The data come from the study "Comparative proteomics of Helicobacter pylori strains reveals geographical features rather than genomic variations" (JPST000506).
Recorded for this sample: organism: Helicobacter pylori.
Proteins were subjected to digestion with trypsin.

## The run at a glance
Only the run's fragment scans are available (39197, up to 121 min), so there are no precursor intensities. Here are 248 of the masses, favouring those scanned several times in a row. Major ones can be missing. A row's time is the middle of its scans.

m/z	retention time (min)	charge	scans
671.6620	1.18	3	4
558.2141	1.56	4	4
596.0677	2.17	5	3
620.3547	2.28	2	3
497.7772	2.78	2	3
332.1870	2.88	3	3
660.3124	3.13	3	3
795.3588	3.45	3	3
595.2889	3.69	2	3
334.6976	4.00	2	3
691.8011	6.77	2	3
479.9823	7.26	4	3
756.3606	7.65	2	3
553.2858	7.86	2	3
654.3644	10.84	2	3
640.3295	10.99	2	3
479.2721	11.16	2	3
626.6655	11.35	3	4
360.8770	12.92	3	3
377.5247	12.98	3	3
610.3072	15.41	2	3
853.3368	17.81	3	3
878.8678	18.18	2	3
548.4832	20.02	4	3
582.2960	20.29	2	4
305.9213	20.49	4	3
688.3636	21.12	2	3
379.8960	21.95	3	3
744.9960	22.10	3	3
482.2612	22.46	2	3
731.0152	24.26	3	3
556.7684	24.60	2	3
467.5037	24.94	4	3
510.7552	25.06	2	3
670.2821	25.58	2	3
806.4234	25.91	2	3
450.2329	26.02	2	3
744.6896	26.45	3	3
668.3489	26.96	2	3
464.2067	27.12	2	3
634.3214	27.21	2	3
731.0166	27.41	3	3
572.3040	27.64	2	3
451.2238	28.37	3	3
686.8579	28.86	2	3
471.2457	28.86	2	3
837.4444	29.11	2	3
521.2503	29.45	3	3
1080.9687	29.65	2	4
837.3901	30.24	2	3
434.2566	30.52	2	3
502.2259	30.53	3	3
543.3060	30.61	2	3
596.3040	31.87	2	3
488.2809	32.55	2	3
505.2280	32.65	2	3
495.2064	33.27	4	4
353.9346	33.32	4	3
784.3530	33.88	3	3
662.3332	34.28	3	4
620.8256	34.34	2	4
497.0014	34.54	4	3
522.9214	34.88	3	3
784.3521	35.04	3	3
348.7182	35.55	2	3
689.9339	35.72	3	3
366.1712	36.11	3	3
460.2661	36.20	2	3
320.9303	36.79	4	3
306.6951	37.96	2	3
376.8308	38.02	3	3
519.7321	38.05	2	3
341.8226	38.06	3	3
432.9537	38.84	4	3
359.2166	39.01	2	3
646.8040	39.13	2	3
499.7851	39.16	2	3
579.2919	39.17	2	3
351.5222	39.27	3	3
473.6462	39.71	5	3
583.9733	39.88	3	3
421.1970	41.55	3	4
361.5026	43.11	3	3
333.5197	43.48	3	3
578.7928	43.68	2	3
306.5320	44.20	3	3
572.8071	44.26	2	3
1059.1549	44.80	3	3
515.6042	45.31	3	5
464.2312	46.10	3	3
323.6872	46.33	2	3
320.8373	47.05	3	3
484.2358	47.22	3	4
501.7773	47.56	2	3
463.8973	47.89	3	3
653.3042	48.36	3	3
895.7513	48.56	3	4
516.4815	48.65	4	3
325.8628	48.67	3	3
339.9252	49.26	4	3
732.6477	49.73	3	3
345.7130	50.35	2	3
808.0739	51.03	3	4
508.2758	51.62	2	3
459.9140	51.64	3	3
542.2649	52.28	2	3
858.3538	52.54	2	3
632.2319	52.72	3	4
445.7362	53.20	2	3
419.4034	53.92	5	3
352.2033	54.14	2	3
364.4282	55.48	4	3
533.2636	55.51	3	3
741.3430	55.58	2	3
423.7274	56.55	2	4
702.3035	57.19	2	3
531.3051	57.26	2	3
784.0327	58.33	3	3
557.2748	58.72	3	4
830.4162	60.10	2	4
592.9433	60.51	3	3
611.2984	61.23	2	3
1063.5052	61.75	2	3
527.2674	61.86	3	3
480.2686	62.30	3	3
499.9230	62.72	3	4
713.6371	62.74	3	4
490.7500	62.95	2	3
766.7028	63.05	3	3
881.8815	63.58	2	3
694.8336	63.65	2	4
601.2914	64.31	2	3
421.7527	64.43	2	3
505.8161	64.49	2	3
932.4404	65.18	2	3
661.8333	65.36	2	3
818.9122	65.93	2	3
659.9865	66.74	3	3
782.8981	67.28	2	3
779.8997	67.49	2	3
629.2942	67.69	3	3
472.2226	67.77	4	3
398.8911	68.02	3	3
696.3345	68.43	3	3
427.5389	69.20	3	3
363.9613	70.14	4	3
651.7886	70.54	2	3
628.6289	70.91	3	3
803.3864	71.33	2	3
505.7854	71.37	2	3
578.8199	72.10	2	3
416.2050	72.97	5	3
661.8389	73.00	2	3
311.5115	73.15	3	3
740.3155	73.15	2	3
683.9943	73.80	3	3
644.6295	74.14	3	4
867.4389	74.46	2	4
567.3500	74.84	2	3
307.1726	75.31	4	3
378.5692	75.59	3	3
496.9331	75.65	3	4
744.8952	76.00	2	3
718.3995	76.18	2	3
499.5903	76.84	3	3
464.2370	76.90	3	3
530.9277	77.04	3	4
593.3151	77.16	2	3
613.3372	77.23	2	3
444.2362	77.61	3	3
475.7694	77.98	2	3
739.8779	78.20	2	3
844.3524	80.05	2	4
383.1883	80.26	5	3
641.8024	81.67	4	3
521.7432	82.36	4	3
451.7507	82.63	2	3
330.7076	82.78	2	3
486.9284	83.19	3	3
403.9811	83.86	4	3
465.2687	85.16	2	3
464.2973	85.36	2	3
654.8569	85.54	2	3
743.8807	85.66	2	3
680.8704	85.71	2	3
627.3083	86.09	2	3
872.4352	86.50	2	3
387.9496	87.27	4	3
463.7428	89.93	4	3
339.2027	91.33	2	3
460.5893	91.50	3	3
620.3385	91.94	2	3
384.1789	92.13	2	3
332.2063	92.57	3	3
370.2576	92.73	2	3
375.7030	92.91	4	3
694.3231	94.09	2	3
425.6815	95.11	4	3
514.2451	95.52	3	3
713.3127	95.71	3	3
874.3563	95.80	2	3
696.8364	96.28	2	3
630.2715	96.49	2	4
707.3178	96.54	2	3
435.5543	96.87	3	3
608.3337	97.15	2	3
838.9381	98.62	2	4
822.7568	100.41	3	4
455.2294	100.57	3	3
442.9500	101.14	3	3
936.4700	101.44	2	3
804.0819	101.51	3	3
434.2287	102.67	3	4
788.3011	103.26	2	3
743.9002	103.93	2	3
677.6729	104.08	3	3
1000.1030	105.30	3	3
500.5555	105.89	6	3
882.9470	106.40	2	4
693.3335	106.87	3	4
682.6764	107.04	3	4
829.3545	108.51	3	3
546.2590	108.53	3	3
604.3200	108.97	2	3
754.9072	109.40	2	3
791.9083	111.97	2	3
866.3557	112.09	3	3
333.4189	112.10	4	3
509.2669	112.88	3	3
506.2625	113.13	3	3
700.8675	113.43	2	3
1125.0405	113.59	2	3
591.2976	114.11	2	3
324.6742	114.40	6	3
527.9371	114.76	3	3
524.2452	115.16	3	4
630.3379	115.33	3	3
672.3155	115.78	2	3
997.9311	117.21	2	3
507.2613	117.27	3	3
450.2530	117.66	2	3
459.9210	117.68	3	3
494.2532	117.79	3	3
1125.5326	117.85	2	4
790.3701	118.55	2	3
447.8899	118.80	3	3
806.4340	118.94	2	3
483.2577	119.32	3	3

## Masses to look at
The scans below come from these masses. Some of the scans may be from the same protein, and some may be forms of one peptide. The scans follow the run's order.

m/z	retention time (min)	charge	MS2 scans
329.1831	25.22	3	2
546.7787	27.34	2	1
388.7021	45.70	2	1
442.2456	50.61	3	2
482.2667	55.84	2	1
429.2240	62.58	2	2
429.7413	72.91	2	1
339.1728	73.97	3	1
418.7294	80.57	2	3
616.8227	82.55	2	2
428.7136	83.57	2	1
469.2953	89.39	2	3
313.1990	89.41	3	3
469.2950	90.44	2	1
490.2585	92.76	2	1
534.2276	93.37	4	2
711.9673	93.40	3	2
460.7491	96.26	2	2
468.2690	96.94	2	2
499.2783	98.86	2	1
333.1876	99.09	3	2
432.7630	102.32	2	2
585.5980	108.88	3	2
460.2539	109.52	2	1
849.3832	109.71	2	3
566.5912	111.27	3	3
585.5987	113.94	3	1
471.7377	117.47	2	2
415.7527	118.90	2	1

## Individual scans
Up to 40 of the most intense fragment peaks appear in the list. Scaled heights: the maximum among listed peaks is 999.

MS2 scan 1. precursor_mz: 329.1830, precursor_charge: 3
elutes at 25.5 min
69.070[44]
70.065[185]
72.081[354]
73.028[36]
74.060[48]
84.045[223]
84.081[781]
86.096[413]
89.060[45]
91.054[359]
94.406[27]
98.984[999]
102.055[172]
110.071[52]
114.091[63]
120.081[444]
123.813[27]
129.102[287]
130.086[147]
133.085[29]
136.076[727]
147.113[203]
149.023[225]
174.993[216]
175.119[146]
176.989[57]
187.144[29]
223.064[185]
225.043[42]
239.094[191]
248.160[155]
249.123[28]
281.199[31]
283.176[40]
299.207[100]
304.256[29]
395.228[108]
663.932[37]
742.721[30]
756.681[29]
Call: KAVEYFTK (confidence 0.90)
From: Putative beta-lactamase HcpC (hcpC, Q9ZKB5)
Matched peaks: y1 = 147.113 | y1 2+ = 74.060 | y2 = 248.160 | y3 = 395.228 | b3 = 299.207 | y1-H2O = 129.102 | y1-NH3 = 130.086 | b3-H2O = 281.199 | imm. V = 72.081 | imm. E-H2O = 84.045 | imm. K-NH3 = 84.081 | imm. E = 102.055 | imm. F = 120.081 | imm. Y = 136.076

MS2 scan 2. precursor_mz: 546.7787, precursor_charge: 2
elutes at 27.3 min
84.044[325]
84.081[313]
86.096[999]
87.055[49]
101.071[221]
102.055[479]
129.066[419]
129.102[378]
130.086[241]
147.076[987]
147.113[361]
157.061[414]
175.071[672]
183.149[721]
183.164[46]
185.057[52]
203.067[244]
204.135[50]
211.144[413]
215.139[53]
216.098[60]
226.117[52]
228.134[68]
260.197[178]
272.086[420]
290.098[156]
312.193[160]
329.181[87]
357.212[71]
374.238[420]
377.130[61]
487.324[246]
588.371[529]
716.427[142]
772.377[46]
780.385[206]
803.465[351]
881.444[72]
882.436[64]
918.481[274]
Call: SSDSQTINLK (confidence 0.99)
From: LPP20 family lipoprotein (ECC12_00550, A0A438QEL2)
Matched peaks: y1 = 147.113 | y2 = 260.197 | y3 = 374.238 | y4 = 487.324 | y5 = 588.371 | y6 = 716.427 | y7 = 803.465 | y8 = 918.481 | b2 = 175.071 | b3 = 290.098 | b4 = 377.130 | y1-H2O = 129.102 | y1-NH3 = 130.086 | y3-NH3 = 357.212 | b2-H2O = 157.061 | b3-H2O = 272.086 | a2 = 147.076 | int(SD-H2O) = 185.057 | int(SD) = 203.067 | int(TI) = 215.139 | int(SQ) = 216.098 | int(IN) = 228.134 | int(TIN) = 329.181 | imm. Q-NH3 = 84.044 | imm. K-NH3 = 84.081 | imm. L/I = 86.096 | imm. N = 87.055 | imm. Q = 101.071

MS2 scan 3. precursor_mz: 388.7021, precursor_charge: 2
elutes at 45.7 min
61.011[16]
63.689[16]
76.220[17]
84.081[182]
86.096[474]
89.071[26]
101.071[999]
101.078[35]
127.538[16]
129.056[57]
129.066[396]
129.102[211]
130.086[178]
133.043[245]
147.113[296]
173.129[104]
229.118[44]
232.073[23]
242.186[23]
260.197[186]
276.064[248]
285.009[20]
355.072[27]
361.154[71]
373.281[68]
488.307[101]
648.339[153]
Call: GAC[Carbamidomethyl]DILK (confidence 0.50) or GAC[Carbamidomethyl]DLLK (confidence 0.50)
From: Putative beta-lactamase HcpC (hcpC, Q9ZKB5)
Matched peaks, taking the likeliest candidate: y1 = 147.113 | y2 = 260.197 | y3 = 373.281 | y4 = 488.307 | y5 = 648.339 | b2 = 129.066 | y1-H2O = 129.102 | y1-NH3 = 130.086 | y2-H2O = 242.186 | a2 = 101.071 | int(DI) = 229.118 | int(AC[Carbamidomethyl]) = 232.073 | int(C[Carbamidomethyl]D) = 276.064 | imm. K-NH3 = 84.081 | imm. L/I = 86.096 | imm. C(cam) = 133.043

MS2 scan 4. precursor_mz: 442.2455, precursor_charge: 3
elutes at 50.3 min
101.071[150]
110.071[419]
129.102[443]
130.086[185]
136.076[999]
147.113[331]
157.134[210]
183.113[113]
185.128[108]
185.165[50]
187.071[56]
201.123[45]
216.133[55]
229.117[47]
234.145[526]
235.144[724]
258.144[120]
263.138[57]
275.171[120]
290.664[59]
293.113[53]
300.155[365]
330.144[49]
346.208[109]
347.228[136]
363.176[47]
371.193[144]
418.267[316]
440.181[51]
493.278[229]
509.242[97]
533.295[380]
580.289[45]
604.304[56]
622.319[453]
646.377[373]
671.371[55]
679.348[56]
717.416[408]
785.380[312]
Call: HKDQVALDALSK (confidence 0.99)
From: a variant or close relative of Zinc protease PqqE (pqqE, O25656)
Matched peaks: y1 = 147.113 | y2 = 234.145 | y3 = 347.228 | y4 = 418.267 | y5 = 533.295 | y6 = 646.377 | y7 = 717.416 | b4 = 509.242 | b6 = 679.348 | y1-H2O = 129.102 | y1-NH3 = 130.086 | y2-H2O = 216.133 | y4-NH3 2+ = 201.123 | y5-H2O 2+ = 258.144 | b3-H2O = 363.176 | int(AL-CO) = 157.134 | int(AL) = 185.128 | int(DA) = 187.071 | int(LD) = 229.117 | int(ALD) = 300.155 | int(ALDA) = 371.193 | imm. Q = 101.071 | imm. H = 110.071
Probable co-eluting peptide: VYEFAQK (2+), giving b2 = 263.138 | y2 = 275.171 | y3 = 346.208 | y4 = 493.278 | y5 = 622.319 | y6 = 785.380

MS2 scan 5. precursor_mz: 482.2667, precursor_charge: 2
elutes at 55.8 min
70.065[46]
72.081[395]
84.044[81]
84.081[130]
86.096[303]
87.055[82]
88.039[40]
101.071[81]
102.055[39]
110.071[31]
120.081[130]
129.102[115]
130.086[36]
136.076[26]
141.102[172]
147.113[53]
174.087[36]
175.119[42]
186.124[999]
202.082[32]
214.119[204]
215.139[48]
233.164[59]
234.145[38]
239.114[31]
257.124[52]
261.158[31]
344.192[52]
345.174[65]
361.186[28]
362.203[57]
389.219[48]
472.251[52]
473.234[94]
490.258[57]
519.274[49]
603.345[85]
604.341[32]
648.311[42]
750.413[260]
Call: [Carbamidomethyl]-GVFLQQSK (confidence 0.70) or other (confidence 0.30)
From: LPP20 family lipoprotein (ECC12_00550, A0A438QEL2), if the peptide is right
Matched peaks: y1 = 147.113 | y2 = 234.145 | y3 = 362.203 | y4 = 490.258 | y5 = 603.345 | y6 = 750.413 | b2 = 214.119 | b3 = 361.186 | y1-H2O = 129.102 | y1-NH3 = 130.086 | y3-H2O = 344.192 | y3-NH3 = 345.174 | y4-H2O = 472.251 | y4-NH3 = 473.234 | a1 = 87.055 | a2 = 186.124 | int(FL-CO) = 233.164 | int(QQ) = 257.124 | int(FL) = 261.158 | int(FLQ) = 389.219 | imm. V = 72.081 | imm. Q-NH3 = 84.044 | imm. K-NH3 = 84.081 | imm. L/I = 86.096 | imm. Q = 101.071 | imm. F = 120.081

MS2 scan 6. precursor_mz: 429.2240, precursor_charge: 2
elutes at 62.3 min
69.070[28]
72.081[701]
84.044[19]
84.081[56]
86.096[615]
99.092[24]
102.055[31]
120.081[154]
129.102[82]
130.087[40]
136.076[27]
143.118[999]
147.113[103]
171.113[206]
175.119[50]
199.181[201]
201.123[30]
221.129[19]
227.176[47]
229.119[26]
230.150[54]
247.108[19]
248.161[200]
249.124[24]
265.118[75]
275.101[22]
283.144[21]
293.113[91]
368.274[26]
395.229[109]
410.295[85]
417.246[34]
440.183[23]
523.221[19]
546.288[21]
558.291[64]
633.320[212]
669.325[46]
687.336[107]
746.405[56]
Relative to scan 1, this peptide measures about 128.09 Da lighter. Recurring here: that scan's y1, y2 and y3. Shifted by that mass: scan 1's b3 to 171.113 (b2 here).
Call: AVEYFTK (confidence 0.99)
From: Putative beta-lactamase HcpC (hcpC, Q9ZKB5)
Matched peaks: y1 = 147.113 | y2 = 248.161 | y3 = 395.229 | y4 = 558.291 | y5 = 687.336 | b2 = 171.113 | y1-H2O = 129.102 | y1-NH3 = 130.087 | y2-H2O = 230.150 | y5-H2O = 669.325 | a2 = 143.118 | int(VE-CO) = 201.123 | int(FT-CO) = 221.129 | int(VE) = 229.119 | int(FT) = 249.124 | int(EY-CO) = 265.118 | int(EY-H2O) = 275.101 | int(EY) = 293.113 | int(EYF) = 440.183 | imm. V = 72.081 | imm. E-H2O = 84.044 | imm. K-NH3 = 84.081 | imm. E = 102.055 | imm. F = 120.081 | imm. Y = 136.076

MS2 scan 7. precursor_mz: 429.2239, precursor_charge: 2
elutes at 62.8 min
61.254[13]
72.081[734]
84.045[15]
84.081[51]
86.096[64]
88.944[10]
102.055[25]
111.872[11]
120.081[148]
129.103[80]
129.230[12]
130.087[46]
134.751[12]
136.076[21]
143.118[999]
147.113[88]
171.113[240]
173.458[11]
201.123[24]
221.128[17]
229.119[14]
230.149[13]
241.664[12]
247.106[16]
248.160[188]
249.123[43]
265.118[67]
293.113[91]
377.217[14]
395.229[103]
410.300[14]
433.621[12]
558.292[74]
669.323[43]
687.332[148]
Same precursor as scan 6. Shared peaks include scan 6's b2, y1, y2, y3, y4 and y5.
Call: AVEYFTK (confidence 0.99)
From: Putative beta-lactamase HcpC (hcpC, Q9ZKB5)
Matched peaks: y1 = 147.113 | y2 = 248.160 | y3 = 395.229 | y4 = 558.292 | y5 = 687.332 | b2 = 171.113 | y1-H2O = 129.103 | y1-NH3 = 130.087 | y2-H2O = 230.149 | y3-H2O = 377.217 | y5-H2O = 669.323 | a2 = 143.118 | int(VE-CO) = 201.123 | int(FT-CO) = 221.128 | int(VE) = 229.119 | int(FT) = 249.123 | int(EY-CO) = 265.118 | int(EY) = 293.113 | imm. V = 72.081 | imm. E-H2O = 84.045 | imm. K-NH3 = 84.081 | imm. E = 102.055 | imm. F = 120.081 | imm. Y = 136.076

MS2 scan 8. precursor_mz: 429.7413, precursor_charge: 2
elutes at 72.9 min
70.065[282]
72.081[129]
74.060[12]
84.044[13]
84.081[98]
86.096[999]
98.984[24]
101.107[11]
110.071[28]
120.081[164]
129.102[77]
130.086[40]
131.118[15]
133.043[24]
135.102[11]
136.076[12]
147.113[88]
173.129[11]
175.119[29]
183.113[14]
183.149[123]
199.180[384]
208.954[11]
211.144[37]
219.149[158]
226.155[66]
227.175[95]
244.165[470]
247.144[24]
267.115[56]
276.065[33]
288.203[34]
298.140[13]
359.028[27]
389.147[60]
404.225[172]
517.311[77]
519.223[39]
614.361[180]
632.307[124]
Call: LILC[Carbamidomethyl]DPK (confidence 0.95)
From: Bifunctional protein HldE (hldE, O25529)
Matched peaks: y1 = 147.113 | y2 = 244.165 | y4 = 519.223 | y5 = 632.307 | b2 = 227.175 | y1-H2O = 129.102 | y1-NH3 = 130.086 | y2-H2O = 226.155 | a2 = 199.180 | int(C[Carbamidomethyl]D) = 276.065 | int(LC[Carbamidomethyl]D) = 389.147 | imm. P = 70.065 | imm. K-NH3 = 84.081 | imm. L/I = 86.096 | imm. K = 101.107 | imm. C(cam) = 133.043

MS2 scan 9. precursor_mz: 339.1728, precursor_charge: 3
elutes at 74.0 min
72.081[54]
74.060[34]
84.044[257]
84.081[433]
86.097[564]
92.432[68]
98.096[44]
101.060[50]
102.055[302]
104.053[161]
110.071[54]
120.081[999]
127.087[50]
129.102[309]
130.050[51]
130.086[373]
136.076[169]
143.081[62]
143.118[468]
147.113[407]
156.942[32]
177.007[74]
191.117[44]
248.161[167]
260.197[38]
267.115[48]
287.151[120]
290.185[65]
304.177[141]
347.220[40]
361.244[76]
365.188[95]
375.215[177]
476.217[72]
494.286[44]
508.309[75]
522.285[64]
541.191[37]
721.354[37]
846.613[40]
Call: FRAFESMK (confidence 0.80) or other (confidence 0.20)
From: Plasminogen-binding protein PgbA (pgbA, O25249), if the peptide is right
Matched peaks: y1 = 147.113 | y1 2+ = 74.060 | y3 = 365.188 | b2 = 304.177 | b3 = 375.215 | b4 = 522.285 | y1-H2O = 129.102 | y1-NH3 = 130.086 | y4-H2O = 476.217 | b2-NH3 = 287.151 | a3 = 347.220 | a4 = 494.286 | imm. E-H2O = 84.044 | imm. K-NH3 = 84.081 | imm. E = 102.055 | imm. M = 104.053 | imm. F = 120.081

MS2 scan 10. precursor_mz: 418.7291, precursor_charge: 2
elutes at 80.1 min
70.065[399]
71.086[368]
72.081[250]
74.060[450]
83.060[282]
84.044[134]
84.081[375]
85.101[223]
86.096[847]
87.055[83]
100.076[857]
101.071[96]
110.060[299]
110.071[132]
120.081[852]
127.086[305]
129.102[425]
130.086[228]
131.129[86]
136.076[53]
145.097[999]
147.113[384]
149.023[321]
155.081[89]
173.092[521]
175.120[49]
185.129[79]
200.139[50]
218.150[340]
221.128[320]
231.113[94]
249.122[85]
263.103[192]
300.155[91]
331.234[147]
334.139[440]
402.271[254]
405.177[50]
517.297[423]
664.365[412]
Call: ATFDALAK (confidence 0.99)
From: Small ribosomal subunit protein uS5 (rpsE, P66572)
Matched peaks: y1 = 147.113 | y2 = 218.150 | y3 = 331.234 | y4 = 402.271 | y5 = 517.297 | y6 = 664.365 | b2 = 173.092 | y1-H2O = 129.102 | y1-NH3 = 130.086 | y2-H2O = 200.139 | b2-H2O = 155.081 | a2 = 145.097 | int(AL) = 185.129 | int(TF-CO) = 221.128 | int(TF-H2O) = 231.113 | int(TF) = 249.122 | int(FD) = 263.103 | int(DAL) = 300.155 | int(FDA) = 334.139 | imm. T = 74.060 | imm. K-NH3 = 84.081 | imm. L/I = 86.096 | imm. F = 120.081

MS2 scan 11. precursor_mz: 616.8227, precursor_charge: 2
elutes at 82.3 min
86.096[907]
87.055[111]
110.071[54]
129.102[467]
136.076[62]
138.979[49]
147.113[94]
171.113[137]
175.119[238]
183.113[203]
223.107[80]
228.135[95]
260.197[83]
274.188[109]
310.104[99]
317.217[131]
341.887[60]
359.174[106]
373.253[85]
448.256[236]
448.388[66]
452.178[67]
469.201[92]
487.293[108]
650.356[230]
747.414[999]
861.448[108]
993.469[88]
Call: LGSNNPYNVVR (confidence 0.99)
From: Small ribosomal subunit protein uS5 (rpsE, P66572)
Matched peaks: y1 = 175.119 | y2 = 274.188 | y3 = 373.253 | y4 = 487.293 | y5 = 650.356 | y6 = 747.414 | y7 = 861.448 | b2 = 171.113 | b5-NH3 = 469.201 | imm. L/I = 86.096 | imm. N = 87.055 | imm. Y = 136.076

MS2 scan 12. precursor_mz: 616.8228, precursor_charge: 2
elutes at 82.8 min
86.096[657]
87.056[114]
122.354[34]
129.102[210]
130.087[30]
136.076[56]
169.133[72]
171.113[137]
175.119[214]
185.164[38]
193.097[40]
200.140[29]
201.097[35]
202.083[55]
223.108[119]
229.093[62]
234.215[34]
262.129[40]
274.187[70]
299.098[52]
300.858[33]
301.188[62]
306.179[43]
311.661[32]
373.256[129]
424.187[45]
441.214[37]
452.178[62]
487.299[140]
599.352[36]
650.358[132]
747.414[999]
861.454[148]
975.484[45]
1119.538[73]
Same precursor as scan 11. The peaks in common include that scan's b2, y1, y2, y3, y4, y5, y6 and y7.
Call: LGSNNPYNVVR (confidence 0.99)
From: Small ribosomal subunit protein uS5 (rpsE, P66572)
Matched peaks: y1 = 175.119 | y2 = 274.187 | y3 = 373.256 | y4 = 487.299 | y5 = 650.358 | y6 = 747.414 | y7 = 861.454 | b2 = 171.113 | int(NN-CO) = 201.097 | int(SN) = 202.083 | int(NN) = 229.093 | imm. L/I = 86.096 | imm. N = 87.056 | imm. Y = 136.076

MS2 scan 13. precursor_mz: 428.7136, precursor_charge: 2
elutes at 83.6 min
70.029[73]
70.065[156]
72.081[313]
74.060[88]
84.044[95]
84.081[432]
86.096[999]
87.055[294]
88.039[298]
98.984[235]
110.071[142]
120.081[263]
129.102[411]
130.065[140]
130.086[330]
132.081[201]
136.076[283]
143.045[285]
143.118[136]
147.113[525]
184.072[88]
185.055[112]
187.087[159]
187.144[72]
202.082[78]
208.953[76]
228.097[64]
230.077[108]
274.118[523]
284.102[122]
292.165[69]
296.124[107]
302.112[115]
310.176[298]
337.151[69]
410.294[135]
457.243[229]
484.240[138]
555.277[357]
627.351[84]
Call: NDGIFYK (confidence 0.95)
From: Diaminopimelate epimerase (dapF, A0ABD4B6E4)
Matched peaks: y1 = 147.113 | y2 = 310.176 | y3 = 457.243 | y5 = 627.351 | b2 = 230.077 | y1-H2O = 129.102 | y1-NH3 = 130.086 | y2-H2O = 292.165 | a1 = 87.055 | a2 = 202.082 | imm. K-NH3 = 84.081 | imm. L/I = 86.096 | imm. D = 88.039 | imm. F = 120.081 | imm. Y = 136.076

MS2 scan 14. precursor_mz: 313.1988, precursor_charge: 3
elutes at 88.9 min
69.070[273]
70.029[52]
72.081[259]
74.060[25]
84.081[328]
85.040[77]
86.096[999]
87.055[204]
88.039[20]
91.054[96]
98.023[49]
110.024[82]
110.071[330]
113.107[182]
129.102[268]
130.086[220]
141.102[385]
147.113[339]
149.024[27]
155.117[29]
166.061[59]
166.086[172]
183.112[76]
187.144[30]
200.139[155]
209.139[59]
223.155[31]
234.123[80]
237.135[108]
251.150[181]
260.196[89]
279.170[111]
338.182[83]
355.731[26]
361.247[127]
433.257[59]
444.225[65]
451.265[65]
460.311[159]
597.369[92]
Call: NLIHVTIK (confidence 0.99)
From: Small ribosomal subunit protein uS5 (rpsE, P66572)
Matched peaks: y1 = 147.113 | y1 2+ = 74.060 | y2 = 260.196 | y3 = 361.247 | y4 = 460.311 | y5 = 597.369 | y6 2+ = 355.731 | y1-H2O = 129.102 | y1-NH3 = 130.086 | a1 = 87.055 | a2 = 200.139 | int(HV-CO) = 209.139 | int(IH-CO) = 223.155 | int(HV) = 237.135 | int(IH) = 251.150 | int(HVT) = 338.182 | int(IHVT) = 451.265 | imm. V = 72.081 | imm. K-NH3 = 84.081 | imm. L/I = 86.096 | imm. H = 110.071

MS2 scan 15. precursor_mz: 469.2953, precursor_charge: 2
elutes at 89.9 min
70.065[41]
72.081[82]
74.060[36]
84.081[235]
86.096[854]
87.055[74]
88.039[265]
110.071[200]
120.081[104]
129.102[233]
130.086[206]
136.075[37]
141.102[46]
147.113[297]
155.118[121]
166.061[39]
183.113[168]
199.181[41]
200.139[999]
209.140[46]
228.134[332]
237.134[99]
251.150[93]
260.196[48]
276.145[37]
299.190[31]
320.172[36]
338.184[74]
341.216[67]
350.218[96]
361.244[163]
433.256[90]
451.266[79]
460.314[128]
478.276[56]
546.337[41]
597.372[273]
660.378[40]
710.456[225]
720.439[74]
Same neutral mass as scan 14, in a different charge state. Recurring here: that scan's y1, y2, y3, y4 and y5.
Call: NLIHVTIK (confidence 0.99)
From: Small ribosomal subunit protein uS5 (rpsE, P66572)
Matched peaks: y1 = 147.113 | y2 = 260.196 | y3 = 361.244 | y4 = 460.314 | y5 = 597.372 | y5 2+ = 299.190 | y6 = 710.456 | b2 = 228.134 | b3 = 341.216 | b4 = 478.276 | y1-H2O = 129.102 | y1-NH3 = 130.086 | b6-H2O = 660.378 | a1 = 87.055 | a2 = 200.139 | int(HV-CO) = 209.140 | int(HV) = 237.134 | int(IH) = 251.150 | int(HVT-H2O) = 320.172 | int(HVT) = 338.184 | int(IHV) = 350.218 | int(IHVT) = 451.266 | imm. V = 72.081 | imm. T = 74.060 | imm. K-NH3 = 84.081 | imm. L/I = 86.096 | imm. H = 110.071

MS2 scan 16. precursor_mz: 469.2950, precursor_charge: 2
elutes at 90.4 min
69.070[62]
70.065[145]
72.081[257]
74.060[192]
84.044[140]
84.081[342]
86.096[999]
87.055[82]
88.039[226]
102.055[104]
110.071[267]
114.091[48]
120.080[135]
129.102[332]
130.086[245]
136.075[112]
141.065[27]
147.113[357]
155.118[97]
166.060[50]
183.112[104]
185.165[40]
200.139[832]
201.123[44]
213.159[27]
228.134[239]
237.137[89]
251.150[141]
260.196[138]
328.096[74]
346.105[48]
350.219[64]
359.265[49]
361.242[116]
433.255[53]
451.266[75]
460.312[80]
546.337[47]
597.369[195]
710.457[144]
The same precursor as scan 15. Shared peaks include that scan's b2, y1, y2, y3, y4, y5 and y6.
Call: NLIHVTIK (confidence 0.99)
From: Small ribosomal subunit protein uS5 (rpsE, P66572)
Matched peaks: y1 = 147.113 | y2 = 260.196 | y3 = 361.242 | y4 = 460.312 | y5 = 597.369 | y6 = 710.457 | b2 = 228.134 | y1-H2O = 129.102 | y1-NH3 = 130.086 | a1 = 87.055 | a2 = 200.139 | int(VT-H2O) = 183.112 | int(VT) = 201.123 | int(IH) = 251.150 | int(IHV) = 350.219 | int(IHVT) = 451.266 | imm. V = 72.081 | imm. T = 74.060 | imm. K-NH3 = 84.081 | imm. L/I = 86.096 | imm. H = 110.071

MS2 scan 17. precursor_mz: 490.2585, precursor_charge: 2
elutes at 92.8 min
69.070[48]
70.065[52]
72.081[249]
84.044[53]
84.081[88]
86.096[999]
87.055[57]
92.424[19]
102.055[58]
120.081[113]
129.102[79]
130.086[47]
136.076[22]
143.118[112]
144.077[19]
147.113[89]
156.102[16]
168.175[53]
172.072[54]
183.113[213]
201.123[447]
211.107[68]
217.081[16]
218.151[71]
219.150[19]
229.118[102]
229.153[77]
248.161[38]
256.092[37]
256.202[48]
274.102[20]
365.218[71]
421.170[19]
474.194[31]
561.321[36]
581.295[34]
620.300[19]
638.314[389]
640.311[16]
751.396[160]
Call: EVIGSEFAK (confidence 0.99)
From: Bifunctional protein HldE (hldE, O25529)
Matched peaks: y1 = 147.113 | y2 = 218.151 | y3 = 365.218 | y5 = 581.295 | y6 = 638.314 | y7 = 751.396 | b2 = 229.118 | y1-H2O = 129.102 | y1-NH3 = 130.086 | y6-H2O = 620.300 | b2-H2O = 211.107 | a1 = 102.055 | a2 = 201.123 | int(SE) = 217.081 | int(GSE-H2O) = 256.092 | int(GSE) = 274.102 | int(GSEF) = 421.170 | imm. V = 72.081 | imm. E-H2O = 84.044 | imm. K-NH3 = 84.081 | imm. L/I = 86.096 | imm. F = 120.081

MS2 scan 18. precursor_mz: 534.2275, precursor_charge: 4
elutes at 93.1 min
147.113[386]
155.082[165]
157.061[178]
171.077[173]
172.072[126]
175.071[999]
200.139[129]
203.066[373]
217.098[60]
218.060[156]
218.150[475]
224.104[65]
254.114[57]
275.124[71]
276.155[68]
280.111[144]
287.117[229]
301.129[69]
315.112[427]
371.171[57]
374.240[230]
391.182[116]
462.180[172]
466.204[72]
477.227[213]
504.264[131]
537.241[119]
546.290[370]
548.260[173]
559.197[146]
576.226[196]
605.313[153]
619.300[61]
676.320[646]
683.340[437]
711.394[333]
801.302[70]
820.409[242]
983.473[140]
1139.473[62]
Call: DSPGC[Carbamidomethyl]FNAGNMYHHGDGVAK (confidence 0.90)
From: a variant or close relative of Putative beta-lactamase HcpC (hcpC, Q9ZKB5)
Matched peaks: y1 = 147.113 | y2 = 218.150 | y4 = 374.240 | y6 = 546.290 | y7 = 683.340 | y8 = 820.409 | y9 = 983.473 | b2 = 203.066 | y2-H2O = 200.139 | a2 = 175.071 | int(PG) = 155.082 | int(GN) = 172.072 | int(GC[Carbamidomethyl]) = 218.060 | int(HH) = 275.124 | int(YH) = 301.129 | int(PGC[Carbamidomethyl]) = 315.112 | int(PGC[Carbamidomethyl]F) = 462.180 | int(PGC[Carbamidomethyl]FN) = 576.226

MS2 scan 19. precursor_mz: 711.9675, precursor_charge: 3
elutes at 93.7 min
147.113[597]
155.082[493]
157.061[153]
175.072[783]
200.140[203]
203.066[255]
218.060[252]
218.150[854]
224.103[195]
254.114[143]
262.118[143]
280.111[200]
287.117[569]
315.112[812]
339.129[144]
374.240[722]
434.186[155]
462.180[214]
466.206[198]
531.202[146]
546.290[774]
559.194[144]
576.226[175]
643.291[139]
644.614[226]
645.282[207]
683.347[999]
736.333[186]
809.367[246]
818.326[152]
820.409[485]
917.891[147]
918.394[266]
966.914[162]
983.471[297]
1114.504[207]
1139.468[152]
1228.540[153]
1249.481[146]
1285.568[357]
The same neutral mass as scan 18, at another charge. Shared peaks include that scan's b2, y1, y2, y4, y6, y7, y8 and y9.
Call: DSPGC[Carbamidomethyl]FNAGNMYHHGDGVAK (confidence 0.99)
From: a variant or close relative of Putative beta-lactamase HcpC (hcpC, Q9ZKB5)
Matched peaks: y1 = 147.113 | y2 = 218.150 | y4 = 374.240 | y6 = 546.290 | y7 = 683.347 | y8 = 820.409 | y9 = 983.471 | y10 = 1114.504 | y12 = 1285.568 | y12 2+ = 643.291 | y15 2+ = 809.367 | y17 2+ = 917.891 | y18 3+ = 644.614 | b2 = 203.066 | y2-H2O = 200.140 | b4-H2O = 339.129 | a2 = 175.072 | int(PG) = 155.082 | int(GC[Carbamidomethyl]) = 218.060 | int(FN) = 262.118 | int(PGC[Carbamidomethyl]) = 315.112 | int(PGC[Carbamidomethyl]F) = 462.180 | int(PGC[Carbamidomethyl]FN) = 576.226 | y17 2+ isotope = 918.394

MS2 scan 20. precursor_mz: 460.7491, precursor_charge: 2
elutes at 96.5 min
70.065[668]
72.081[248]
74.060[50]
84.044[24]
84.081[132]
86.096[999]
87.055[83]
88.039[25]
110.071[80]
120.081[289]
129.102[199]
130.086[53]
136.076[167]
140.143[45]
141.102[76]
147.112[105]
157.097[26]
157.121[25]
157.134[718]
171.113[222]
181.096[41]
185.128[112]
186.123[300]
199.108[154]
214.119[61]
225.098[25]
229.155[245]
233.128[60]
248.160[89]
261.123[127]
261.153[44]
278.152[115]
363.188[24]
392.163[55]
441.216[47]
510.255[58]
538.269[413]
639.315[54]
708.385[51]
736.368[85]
Call: AIPTPYMK (confidence 0.99)
From: Zinc protease PqqE (pqqE, O25656)
Matched peaks: y1 = 147.112 | y2 = 278.152 | y3 = 441.216 | y4 = 538.269 | y5 = 639.315 | y6 = 736.368 | b2 = 185.128 | y1-H2O = 129.102 | y1-NH3 = 130.086 | y2-NH3 = 261.123 | a2 = 157.134 | int(PT-CO) = 171.113 | int(PT-H2O) = 181.096 | int(PT) = 199.108 | int(PYM) = 392.163 | imm. P = 70.065 | imm. T = 74.060 | imm. K-NH3 = 84.081 | imm. L/I = 86.096 | imm. Y = 136.076

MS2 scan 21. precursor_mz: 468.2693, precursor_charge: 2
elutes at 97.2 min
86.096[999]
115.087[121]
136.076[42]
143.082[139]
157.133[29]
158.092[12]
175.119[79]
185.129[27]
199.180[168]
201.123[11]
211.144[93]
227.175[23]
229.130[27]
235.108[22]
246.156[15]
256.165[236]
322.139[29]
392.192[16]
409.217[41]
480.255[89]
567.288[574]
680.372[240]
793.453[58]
Call: AALISAYAR (confidence 0.99)
From: a variant or close relative of LPP20 family lipoprotein (ECC12_00550, A0A438QEL2)
Matched peaks: y1 = 175.119 | y2 = 246.156 | y3 = 409.217 | y4 = 480.255 | y5 = 567.288 | y6 = 680.372 | y7 = 793.453 | b2 = 143.082 | b3 = 256.165 | y1-NH3 = 158.092 | y2-NH3 = 229.130 | y3-NH3 = 392.192 | a2 = 115.087 | int(AL-CO) = 157.133 | int(AL) = 185.129 | int(LI-CO) = 199.180 | int(IS) = 201.123 | int(LI) = 227.175 | int(AY) = 235.108 | int(SAY) = 322.139 | imm. L/I = 86.096 | imm. Y = 136.076

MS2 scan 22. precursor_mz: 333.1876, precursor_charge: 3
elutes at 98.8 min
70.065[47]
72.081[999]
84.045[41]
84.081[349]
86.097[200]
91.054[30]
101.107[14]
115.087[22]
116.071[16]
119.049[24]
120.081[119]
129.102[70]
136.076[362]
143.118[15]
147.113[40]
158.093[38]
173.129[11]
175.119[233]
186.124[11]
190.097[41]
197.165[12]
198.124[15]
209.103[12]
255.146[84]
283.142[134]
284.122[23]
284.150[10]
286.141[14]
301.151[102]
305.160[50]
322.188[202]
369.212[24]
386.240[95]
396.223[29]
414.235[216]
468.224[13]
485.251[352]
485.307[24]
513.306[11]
Call: KGDLVYFR (confidence 0.99)
From: Plasminogen-binding protein PgbA (pgbA, O25249)
Matched peaks: y1 = 175.119 | y2 = 322.188 | y3 = 485.251 | b2 = 186.124 | b3 = 301.151 | b4 = 414.235 | b5 = 513.306 | y1-NH3 = 158.093 | y2-NH3 = 305.160 | y3-NH3 = 468.224 | y4-NH3 2+ = 284.150 | b3-H2O = 283.142 | b3-NH3 = 284.122 | b4-H2O = 396.223 | a1 = 101.107 | a4 = 386.240 | a5 = 485.307 | int(GDL) = 286.141 | imm. V = 72.081 | imm. K-NH3 = 84.081 | imm. L/I = 86.097 | imm. F = 120.081 | imm. Y = 136.076

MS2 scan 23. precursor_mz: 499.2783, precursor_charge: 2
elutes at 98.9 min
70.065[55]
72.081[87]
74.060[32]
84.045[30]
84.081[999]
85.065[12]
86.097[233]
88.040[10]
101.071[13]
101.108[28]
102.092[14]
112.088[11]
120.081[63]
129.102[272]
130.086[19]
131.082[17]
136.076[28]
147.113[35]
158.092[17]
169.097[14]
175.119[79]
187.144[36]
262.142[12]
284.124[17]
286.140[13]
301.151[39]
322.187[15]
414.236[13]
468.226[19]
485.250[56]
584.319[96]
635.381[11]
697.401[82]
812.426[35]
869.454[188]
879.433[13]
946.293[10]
The same neutral mass as scan 22, in a different charge state and at about the same time. The peaks in common include that scan's b3, b4, y1, y2 and y3.
Call: KGDLVYFR (confidence 0.99)
From: Plasminogen-binding protein PgbA (pgbA, O25249)
Matched peaks: y1 = 175.119 | y2 = 322.187 | y3 = 485.250 | y4 = 584.319 | y5 = 697.401 | y6 = 812.426 | y7 = 869.454 | b3 = 301.151 | b4 = 414.236 | y1-NH3 = 158.092 | y3-NH3 = 468.226 | b2-NH3 = 169.097 | b3-NH3 = 284.124 | a1 = 101.108 | int(GDL) = 286.140 | imm. V = 72.081 | imm. K-NH3 = 84.081 | imm. L/I = 86.097 | imm. D = 88.040 | imm. R-NH3 = 112.088 | imm. F = 120.081 | imm. Y = 136.076

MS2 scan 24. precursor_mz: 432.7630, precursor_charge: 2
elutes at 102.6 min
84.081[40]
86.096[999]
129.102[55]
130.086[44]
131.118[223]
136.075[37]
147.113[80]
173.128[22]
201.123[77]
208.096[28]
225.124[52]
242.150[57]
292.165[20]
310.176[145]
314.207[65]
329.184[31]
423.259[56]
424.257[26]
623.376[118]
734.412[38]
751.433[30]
Call: LQSLLYK (confidence 0.99)
From: LPP20 family lipoprotein (ECC12_00550, A0A438QEL2)
Matched peaks: y1 = 147.113 | y2 = 310.176 | y3 = 423.259 | y5 = 623.376 | y6 = 751.433 | b2 = 242.150 | b3 = 329.184 | y1-H2O = 129.102 | y1-NH3 = 130.086 | y2-H2O = 292.165 | y6-NH3 = 734.412 | b2-NH3 = 225.124 | int(SL-CO) = 173.128 | int(SL) = 201.123 | int(SLL) = 314.207 | imm. K-NH3 = 84.081 | imm. L/I = 86.096 | imm. Y = 136.075

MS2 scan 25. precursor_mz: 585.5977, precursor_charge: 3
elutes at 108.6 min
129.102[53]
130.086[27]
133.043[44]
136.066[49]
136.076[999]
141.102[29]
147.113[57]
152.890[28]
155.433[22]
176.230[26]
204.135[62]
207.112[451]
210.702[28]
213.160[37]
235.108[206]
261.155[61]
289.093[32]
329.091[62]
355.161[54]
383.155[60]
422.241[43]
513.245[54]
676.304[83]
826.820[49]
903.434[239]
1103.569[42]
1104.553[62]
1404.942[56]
Call: YAEGC[Carbamidomethyl]ASLGGIYH[Carbamidomethyl]DGK (confidence 0.30) or YAEGC[Carbamidomethyl]ASLGGIYHD[Carbamidomethyl]GK (confidence 0.05) or other (confidence 0.65)
From: Putative beta-lactamase HcpC (hcpC, Q9ZKB5), if the peptide is right
Matched peaks, taking the likeliest candidate: y1 = 147.113 | y2 = 204.135 | y4 = 513.245 | y5 = 676.304 | y8 = 903.434 | b2 = 235.108 | y1-H2O = 129.102 | y1-NH3 = 130.086 | a2 = 207.112 | imm. C(cam) = 133.043 | imm. Y = 136.076

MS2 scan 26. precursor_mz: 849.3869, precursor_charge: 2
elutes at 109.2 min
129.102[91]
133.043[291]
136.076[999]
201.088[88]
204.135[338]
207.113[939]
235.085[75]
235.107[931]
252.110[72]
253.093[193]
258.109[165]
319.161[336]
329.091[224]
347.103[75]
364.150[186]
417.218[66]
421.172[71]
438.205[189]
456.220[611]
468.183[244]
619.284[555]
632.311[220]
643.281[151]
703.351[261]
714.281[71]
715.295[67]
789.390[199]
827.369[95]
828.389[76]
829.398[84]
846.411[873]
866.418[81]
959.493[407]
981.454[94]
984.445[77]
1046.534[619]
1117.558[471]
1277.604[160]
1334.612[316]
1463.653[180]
Call: YAEGC[Carbamidomethyl]ASLGGIYHDGK (confidence 0.99)
From: Putative beta-lactamase HcpC (hcpC, Q9ZKB5)
Matched peaks: y2 = 204.135 | y3 = 319.161 | y4 = 456.220 | y5 = 619.284 | y7 = 789.390 | y8 = 846.411 | y9 = 959.493 | y10 = 1046.534 | y11 = 1117.558 | y12 = 1277.604 | y13 = 1334.612 | y14 = 1463.653 | b2 = 235.107 | b3 = 364.150 | b4 = 421.172 | y1-H2O = 129.102 | y4-H2O = 438.205 | a2 = 207.113 | int(AE) = 201.088 | int(HD) = 253.093 | int(AEG) = 258.109 | int(EGC[Carbamidomethyl]-H2O) = 329.091 | int(EGC[Carbamidomethyl]) = 347.103 | imm. C(cam) = 133.043 | imm. Y = 136.076

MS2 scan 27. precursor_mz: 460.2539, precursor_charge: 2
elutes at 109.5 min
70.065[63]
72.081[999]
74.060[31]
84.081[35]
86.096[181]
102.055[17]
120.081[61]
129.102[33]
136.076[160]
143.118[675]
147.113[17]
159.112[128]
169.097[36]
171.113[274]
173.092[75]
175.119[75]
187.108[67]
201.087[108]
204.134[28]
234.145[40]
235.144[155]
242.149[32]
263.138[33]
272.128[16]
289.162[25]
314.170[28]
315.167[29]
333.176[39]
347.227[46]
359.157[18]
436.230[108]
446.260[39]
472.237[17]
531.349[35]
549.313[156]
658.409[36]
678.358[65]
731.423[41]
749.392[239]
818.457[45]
Call: AVAEIFNR (confidence 0.99)
From: Flagellar motor switch protein FliG (fliG, A0A7K1NYP5)
Matched peaks: y1 = 175.119 | y2 = 289.162 | y3 = 436.230 | y4 = 549.313 | y5 = 678.358 | y6 = 749.392 | b2 = 171.113 | b3 = 242.149 | a2 = 143.118 | int(AE-CO) = 173.092 | int(AE) = 201.087 | int(AEI) = 314.170 | imm. V = 72.081 | imm. L/I = 86.096 | imm. E = 102.055 | imm. F = 120.081

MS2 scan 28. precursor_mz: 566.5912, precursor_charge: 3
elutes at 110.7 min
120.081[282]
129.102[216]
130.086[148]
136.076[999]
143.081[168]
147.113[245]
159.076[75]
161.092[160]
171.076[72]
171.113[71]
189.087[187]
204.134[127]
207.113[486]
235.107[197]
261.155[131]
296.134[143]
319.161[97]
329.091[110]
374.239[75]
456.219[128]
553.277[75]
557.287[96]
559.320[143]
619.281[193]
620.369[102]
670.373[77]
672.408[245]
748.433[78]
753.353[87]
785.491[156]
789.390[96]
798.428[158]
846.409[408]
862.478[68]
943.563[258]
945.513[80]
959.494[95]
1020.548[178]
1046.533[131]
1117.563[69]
Same neutral mass as scan 26, in a different charge state, but 2 min later. Recurring here: scan 26's y3, y4, y5, y7, y8, y9, y10 and y11.
Call: YAEGC[Carbamidomethyl]ASLGGIYHDGK (confidence 0.99)
From: Putative beta-lactamase HcpC (hcpC, Q9ZKB5)
Matched peaks: y1 = 147.113 | y2 = 204.134 | y3 = 319.161 | y4 = 456.219 | y5 = 619.281 | y7 = 789.390 | y8 = 846.409 | y9 = 959.494 | y10 = 1046.533 | y11 = 1117.563 | b2 = 235.107 | y1-H2O = 129.102 | y1-NH3 = 130.086 | a2 = 207.113 | int(AS) = 159.076 | int(LG) = 171.113 | imm. Y = 136.076

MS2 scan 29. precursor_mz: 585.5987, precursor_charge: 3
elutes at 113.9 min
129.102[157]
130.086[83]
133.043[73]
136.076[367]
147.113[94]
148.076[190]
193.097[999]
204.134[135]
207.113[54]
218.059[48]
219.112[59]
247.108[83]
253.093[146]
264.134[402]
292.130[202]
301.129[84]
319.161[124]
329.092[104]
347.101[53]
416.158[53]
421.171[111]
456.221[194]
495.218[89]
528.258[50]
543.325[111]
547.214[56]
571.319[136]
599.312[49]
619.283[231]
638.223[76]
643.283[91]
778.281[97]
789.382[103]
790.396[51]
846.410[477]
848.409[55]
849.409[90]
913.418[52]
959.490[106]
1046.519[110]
Relative to scan 26, this peptide measures about 57.02 Da heavier. Shared peaks include scan 26's y2, y3, y4, y5, y7, y8, y9 and y10. Moved by the same mass: scan 26's b2 to 292.130, b3 to 421.171.
Call: [Carbamidomethyl]-YAEGC[Carbamidomethyl]ASLGGIYHDGK (confidence 0.70) or other (confidence 0.30)
From: Putative beta-lactamase HcpC (hcpC, Q9ZKB5), if the peptide is right
Matched peaks: y1 = 147.113 | y2 = 204.134 | y3 = 319.161 | y4 = 456.221 | y5 = 619.283 | y7 = 789.382 | y8 = 846.410 | y9 = 959.490 | y10 = 1046.519 | b2 = 292.130 | b3 = 421.171 | b5 = 638.223 | y1-H2O = 129.102 | y1-NH3 = 130.086 | b7-H2O = 778.281 | a1 = 193.097 | a2 = 264.134 | int(GC[Carbamidomethyl]) = 218.059 | int(HD) = 253.093 | int(YH) = 301.129 | int(EGC[Carbamidomethyl]-H2O) = 329.092 | int(EGC[Carbamidomethyl]) = 347.101 | int(YHD) = 416.158 | imm. C(cam) = 133.043 | imm. Y = 136.076

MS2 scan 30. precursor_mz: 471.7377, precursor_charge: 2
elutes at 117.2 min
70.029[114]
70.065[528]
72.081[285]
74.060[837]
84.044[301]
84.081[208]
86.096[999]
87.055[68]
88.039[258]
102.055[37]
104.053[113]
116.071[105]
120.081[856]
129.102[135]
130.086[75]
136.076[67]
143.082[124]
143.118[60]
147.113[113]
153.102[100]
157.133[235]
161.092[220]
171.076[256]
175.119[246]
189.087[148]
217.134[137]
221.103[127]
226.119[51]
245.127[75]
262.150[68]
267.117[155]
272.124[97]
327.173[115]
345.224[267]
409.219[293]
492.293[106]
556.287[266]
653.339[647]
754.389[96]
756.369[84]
Call: TSTPFFSR (confidence 0.99)
From: Plasminogen-binding protein PgbA (pgbA, O25249)
Matched peaks: y1 = 175.119 | y2 = 262.150 | y3 = 409.219 | y4 = 556.287 | y5 = 653.339 | y5 2+ = 327.173 | y6 = 754.389 | b2 = 189.087 | y2-NH3 = 245.127 | b2-H2O = 171.076 | b3-H2O = 272.124 | a1 = 74.060 | a2 = 161.092 | imm. P = 70.065 | imm. F = 120.081

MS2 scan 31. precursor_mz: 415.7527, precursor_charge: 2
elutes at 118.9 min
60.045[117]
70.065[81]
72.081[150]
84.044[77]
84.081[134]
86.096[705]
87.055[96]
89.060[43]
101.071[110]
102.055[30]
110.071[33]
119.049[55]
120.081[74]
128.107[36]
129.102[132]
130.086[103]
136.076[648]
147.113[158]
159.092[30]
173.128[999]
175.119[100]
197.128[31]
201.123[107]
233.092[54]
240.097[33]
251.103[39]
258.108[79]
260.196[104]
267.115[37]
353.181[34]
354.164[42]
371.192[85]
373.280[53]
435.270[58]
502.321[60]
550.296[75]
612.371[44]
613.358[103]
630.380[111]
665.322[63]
Call: SLQEILK (confidence 0.99)
From: Uncharacterized protein (C2842_07450, A0AAN1K0H1)
Matched peaks: y1 = 147.113 | y2 = 260.196 | y3 = 373.280 | y4 = 502.321 | y5 = 630.380 | b2 = 201.123 | y1-H2O = 129.102 | y1-NH3 = 130.086 | y5-H2O = 612.371 | y5-NH3 = 613.358 | a1 = 60.045 | a2 = 173.128 | int(QE-H2O) = 240.097 | int(QE) = 258.108 | int(LQE-H2O) = 353.181 | int(LQE) = 371.192 | imm. E-H2O = 84.044 | imm. K-NH3 = 84.081 | imm. L/I = 86.096 | imm. Q = 101.071 | imm. E = 102.055

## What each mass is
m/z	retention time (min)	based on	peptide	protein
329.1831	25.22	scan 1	KAVEYFTK	hcpC
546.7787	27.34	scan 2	SSDSQTINLK	LPP20 family lipoprotein (A0A438QEL2)
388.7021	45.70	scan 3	GAC[Carbamidomethyl]DILK (I or L uncertain)	hcpC
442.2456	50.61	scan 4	HKDQVALDALSK	a variant or close relative of pqqE
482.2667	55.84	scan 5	[Carbamidomethyl]-GVFLQQSK (uncertain)	LPP20 family lipoprotein (A0A438QEL2), if the peptide is right
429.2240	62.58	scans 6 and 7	AVEYFTK	hcpC
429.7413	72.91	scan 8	LILC[Carbamidomethyl]DPK	hldE
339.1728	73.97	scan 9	FRAFESMK (uncertain)	pgbA, if the peptide is right
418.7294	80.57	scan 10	ATFDALAK	rpsE
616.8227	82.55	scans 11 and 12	LGSNNPYNVVR	rpsE
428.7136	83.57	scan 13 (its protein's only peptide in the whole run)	NDGIFYK	dapF (rests on one peptide)
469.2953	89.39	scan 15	NLIHVTIK	rpsE
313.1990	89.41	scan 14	NLIHVTIK	rpsE
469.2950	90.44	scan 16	NLIHVTIK	rpsE
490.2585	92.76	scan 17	EVIGSEFAK	hldE
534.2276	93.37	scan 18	DSPGC[Carbamidomethyl]FNAGNMYHHGDGVAK	a variant or close relative of hcpC
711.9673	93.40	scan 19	DSPGC[Carbamidomethyl]FNAGNMYHHGDGVAK	a variant or close relative of hcpC
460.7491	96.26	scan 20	AIPTPYMK	pqqE
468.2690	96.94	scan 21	AALISAYAR	a variant or close relative of LPP20 family lipoprotein (A0A438QEL2)
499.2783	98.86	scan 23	KGDLVYFR	pgbA
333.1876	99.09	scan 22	KGDLVYFR	pgbA
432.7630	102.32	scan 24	LQSLLYK	LPP20 family lipoprotein (A0A438QEL2)
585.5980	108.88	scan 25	YAEGC[Carbamidomethyl]ASLGGIYH[Carbamidomethyl]DGK (only a guess)	hcpC, if the peptide is right
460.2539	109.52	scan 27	AVAEIFNR	fliG
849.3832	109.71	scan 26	YAEGC[Carbamidomethyl]ASLGGIYHDGK	hcpC
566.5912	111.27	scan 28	YAEGC[Carbamidomethyl]ASLGGIYHDGK	hcpC
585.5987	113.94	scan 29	[Carbamidomethyl]-YAEGC[Carbamidomethyl]ASLGGIYHDGK (uncertain)	hcpC, if the peptide is right
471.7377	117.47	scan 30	TSTPFFSR	pgbA
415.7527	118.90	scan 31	SLQEILK	Uncharacterized protein (A0AAN1K0H1)

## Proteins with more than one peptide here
- Scans 1, 3, 6, 7, 18, 19, 26 and 28: 5 peptides of Putative beta-lactamase HcpC (hcpC, Q9ZKB5) or of its close relatives. Scans 25 and 29 may belong here too.
- Scans 2, 21 and 24: 3 peptides of LPP20 family lipoprotein (ECC12_00550, A0A438QEL2) or of its close relatives. Scan 5 may belong here too.
- Scans 4 and 20: 2 peptides of Zinc protease PqqE (pqqE, O25656) or of its close relatives.
- Scans 8 and 17: 2 peptides of Bifunctional protein HldE (hldE, O25529). These scans cover residues 169-175 and 427-435 of its 461 residues.
- Scans 10, 11, 12, 14, 15 and 16: 3 peptides of Small ribosomal subunit protein uS5 (rpsE, P66572). These scans cover residues 68-75 and 126-144 of its 147 residues.
- Scans 22, 23 and 30: 2 peptides of Plasminogen-binding protein PgbA (pgbA, O25249). These scans cover residues 102-109 and 201-208 of its 452 residues. Scan 9 may belong here too.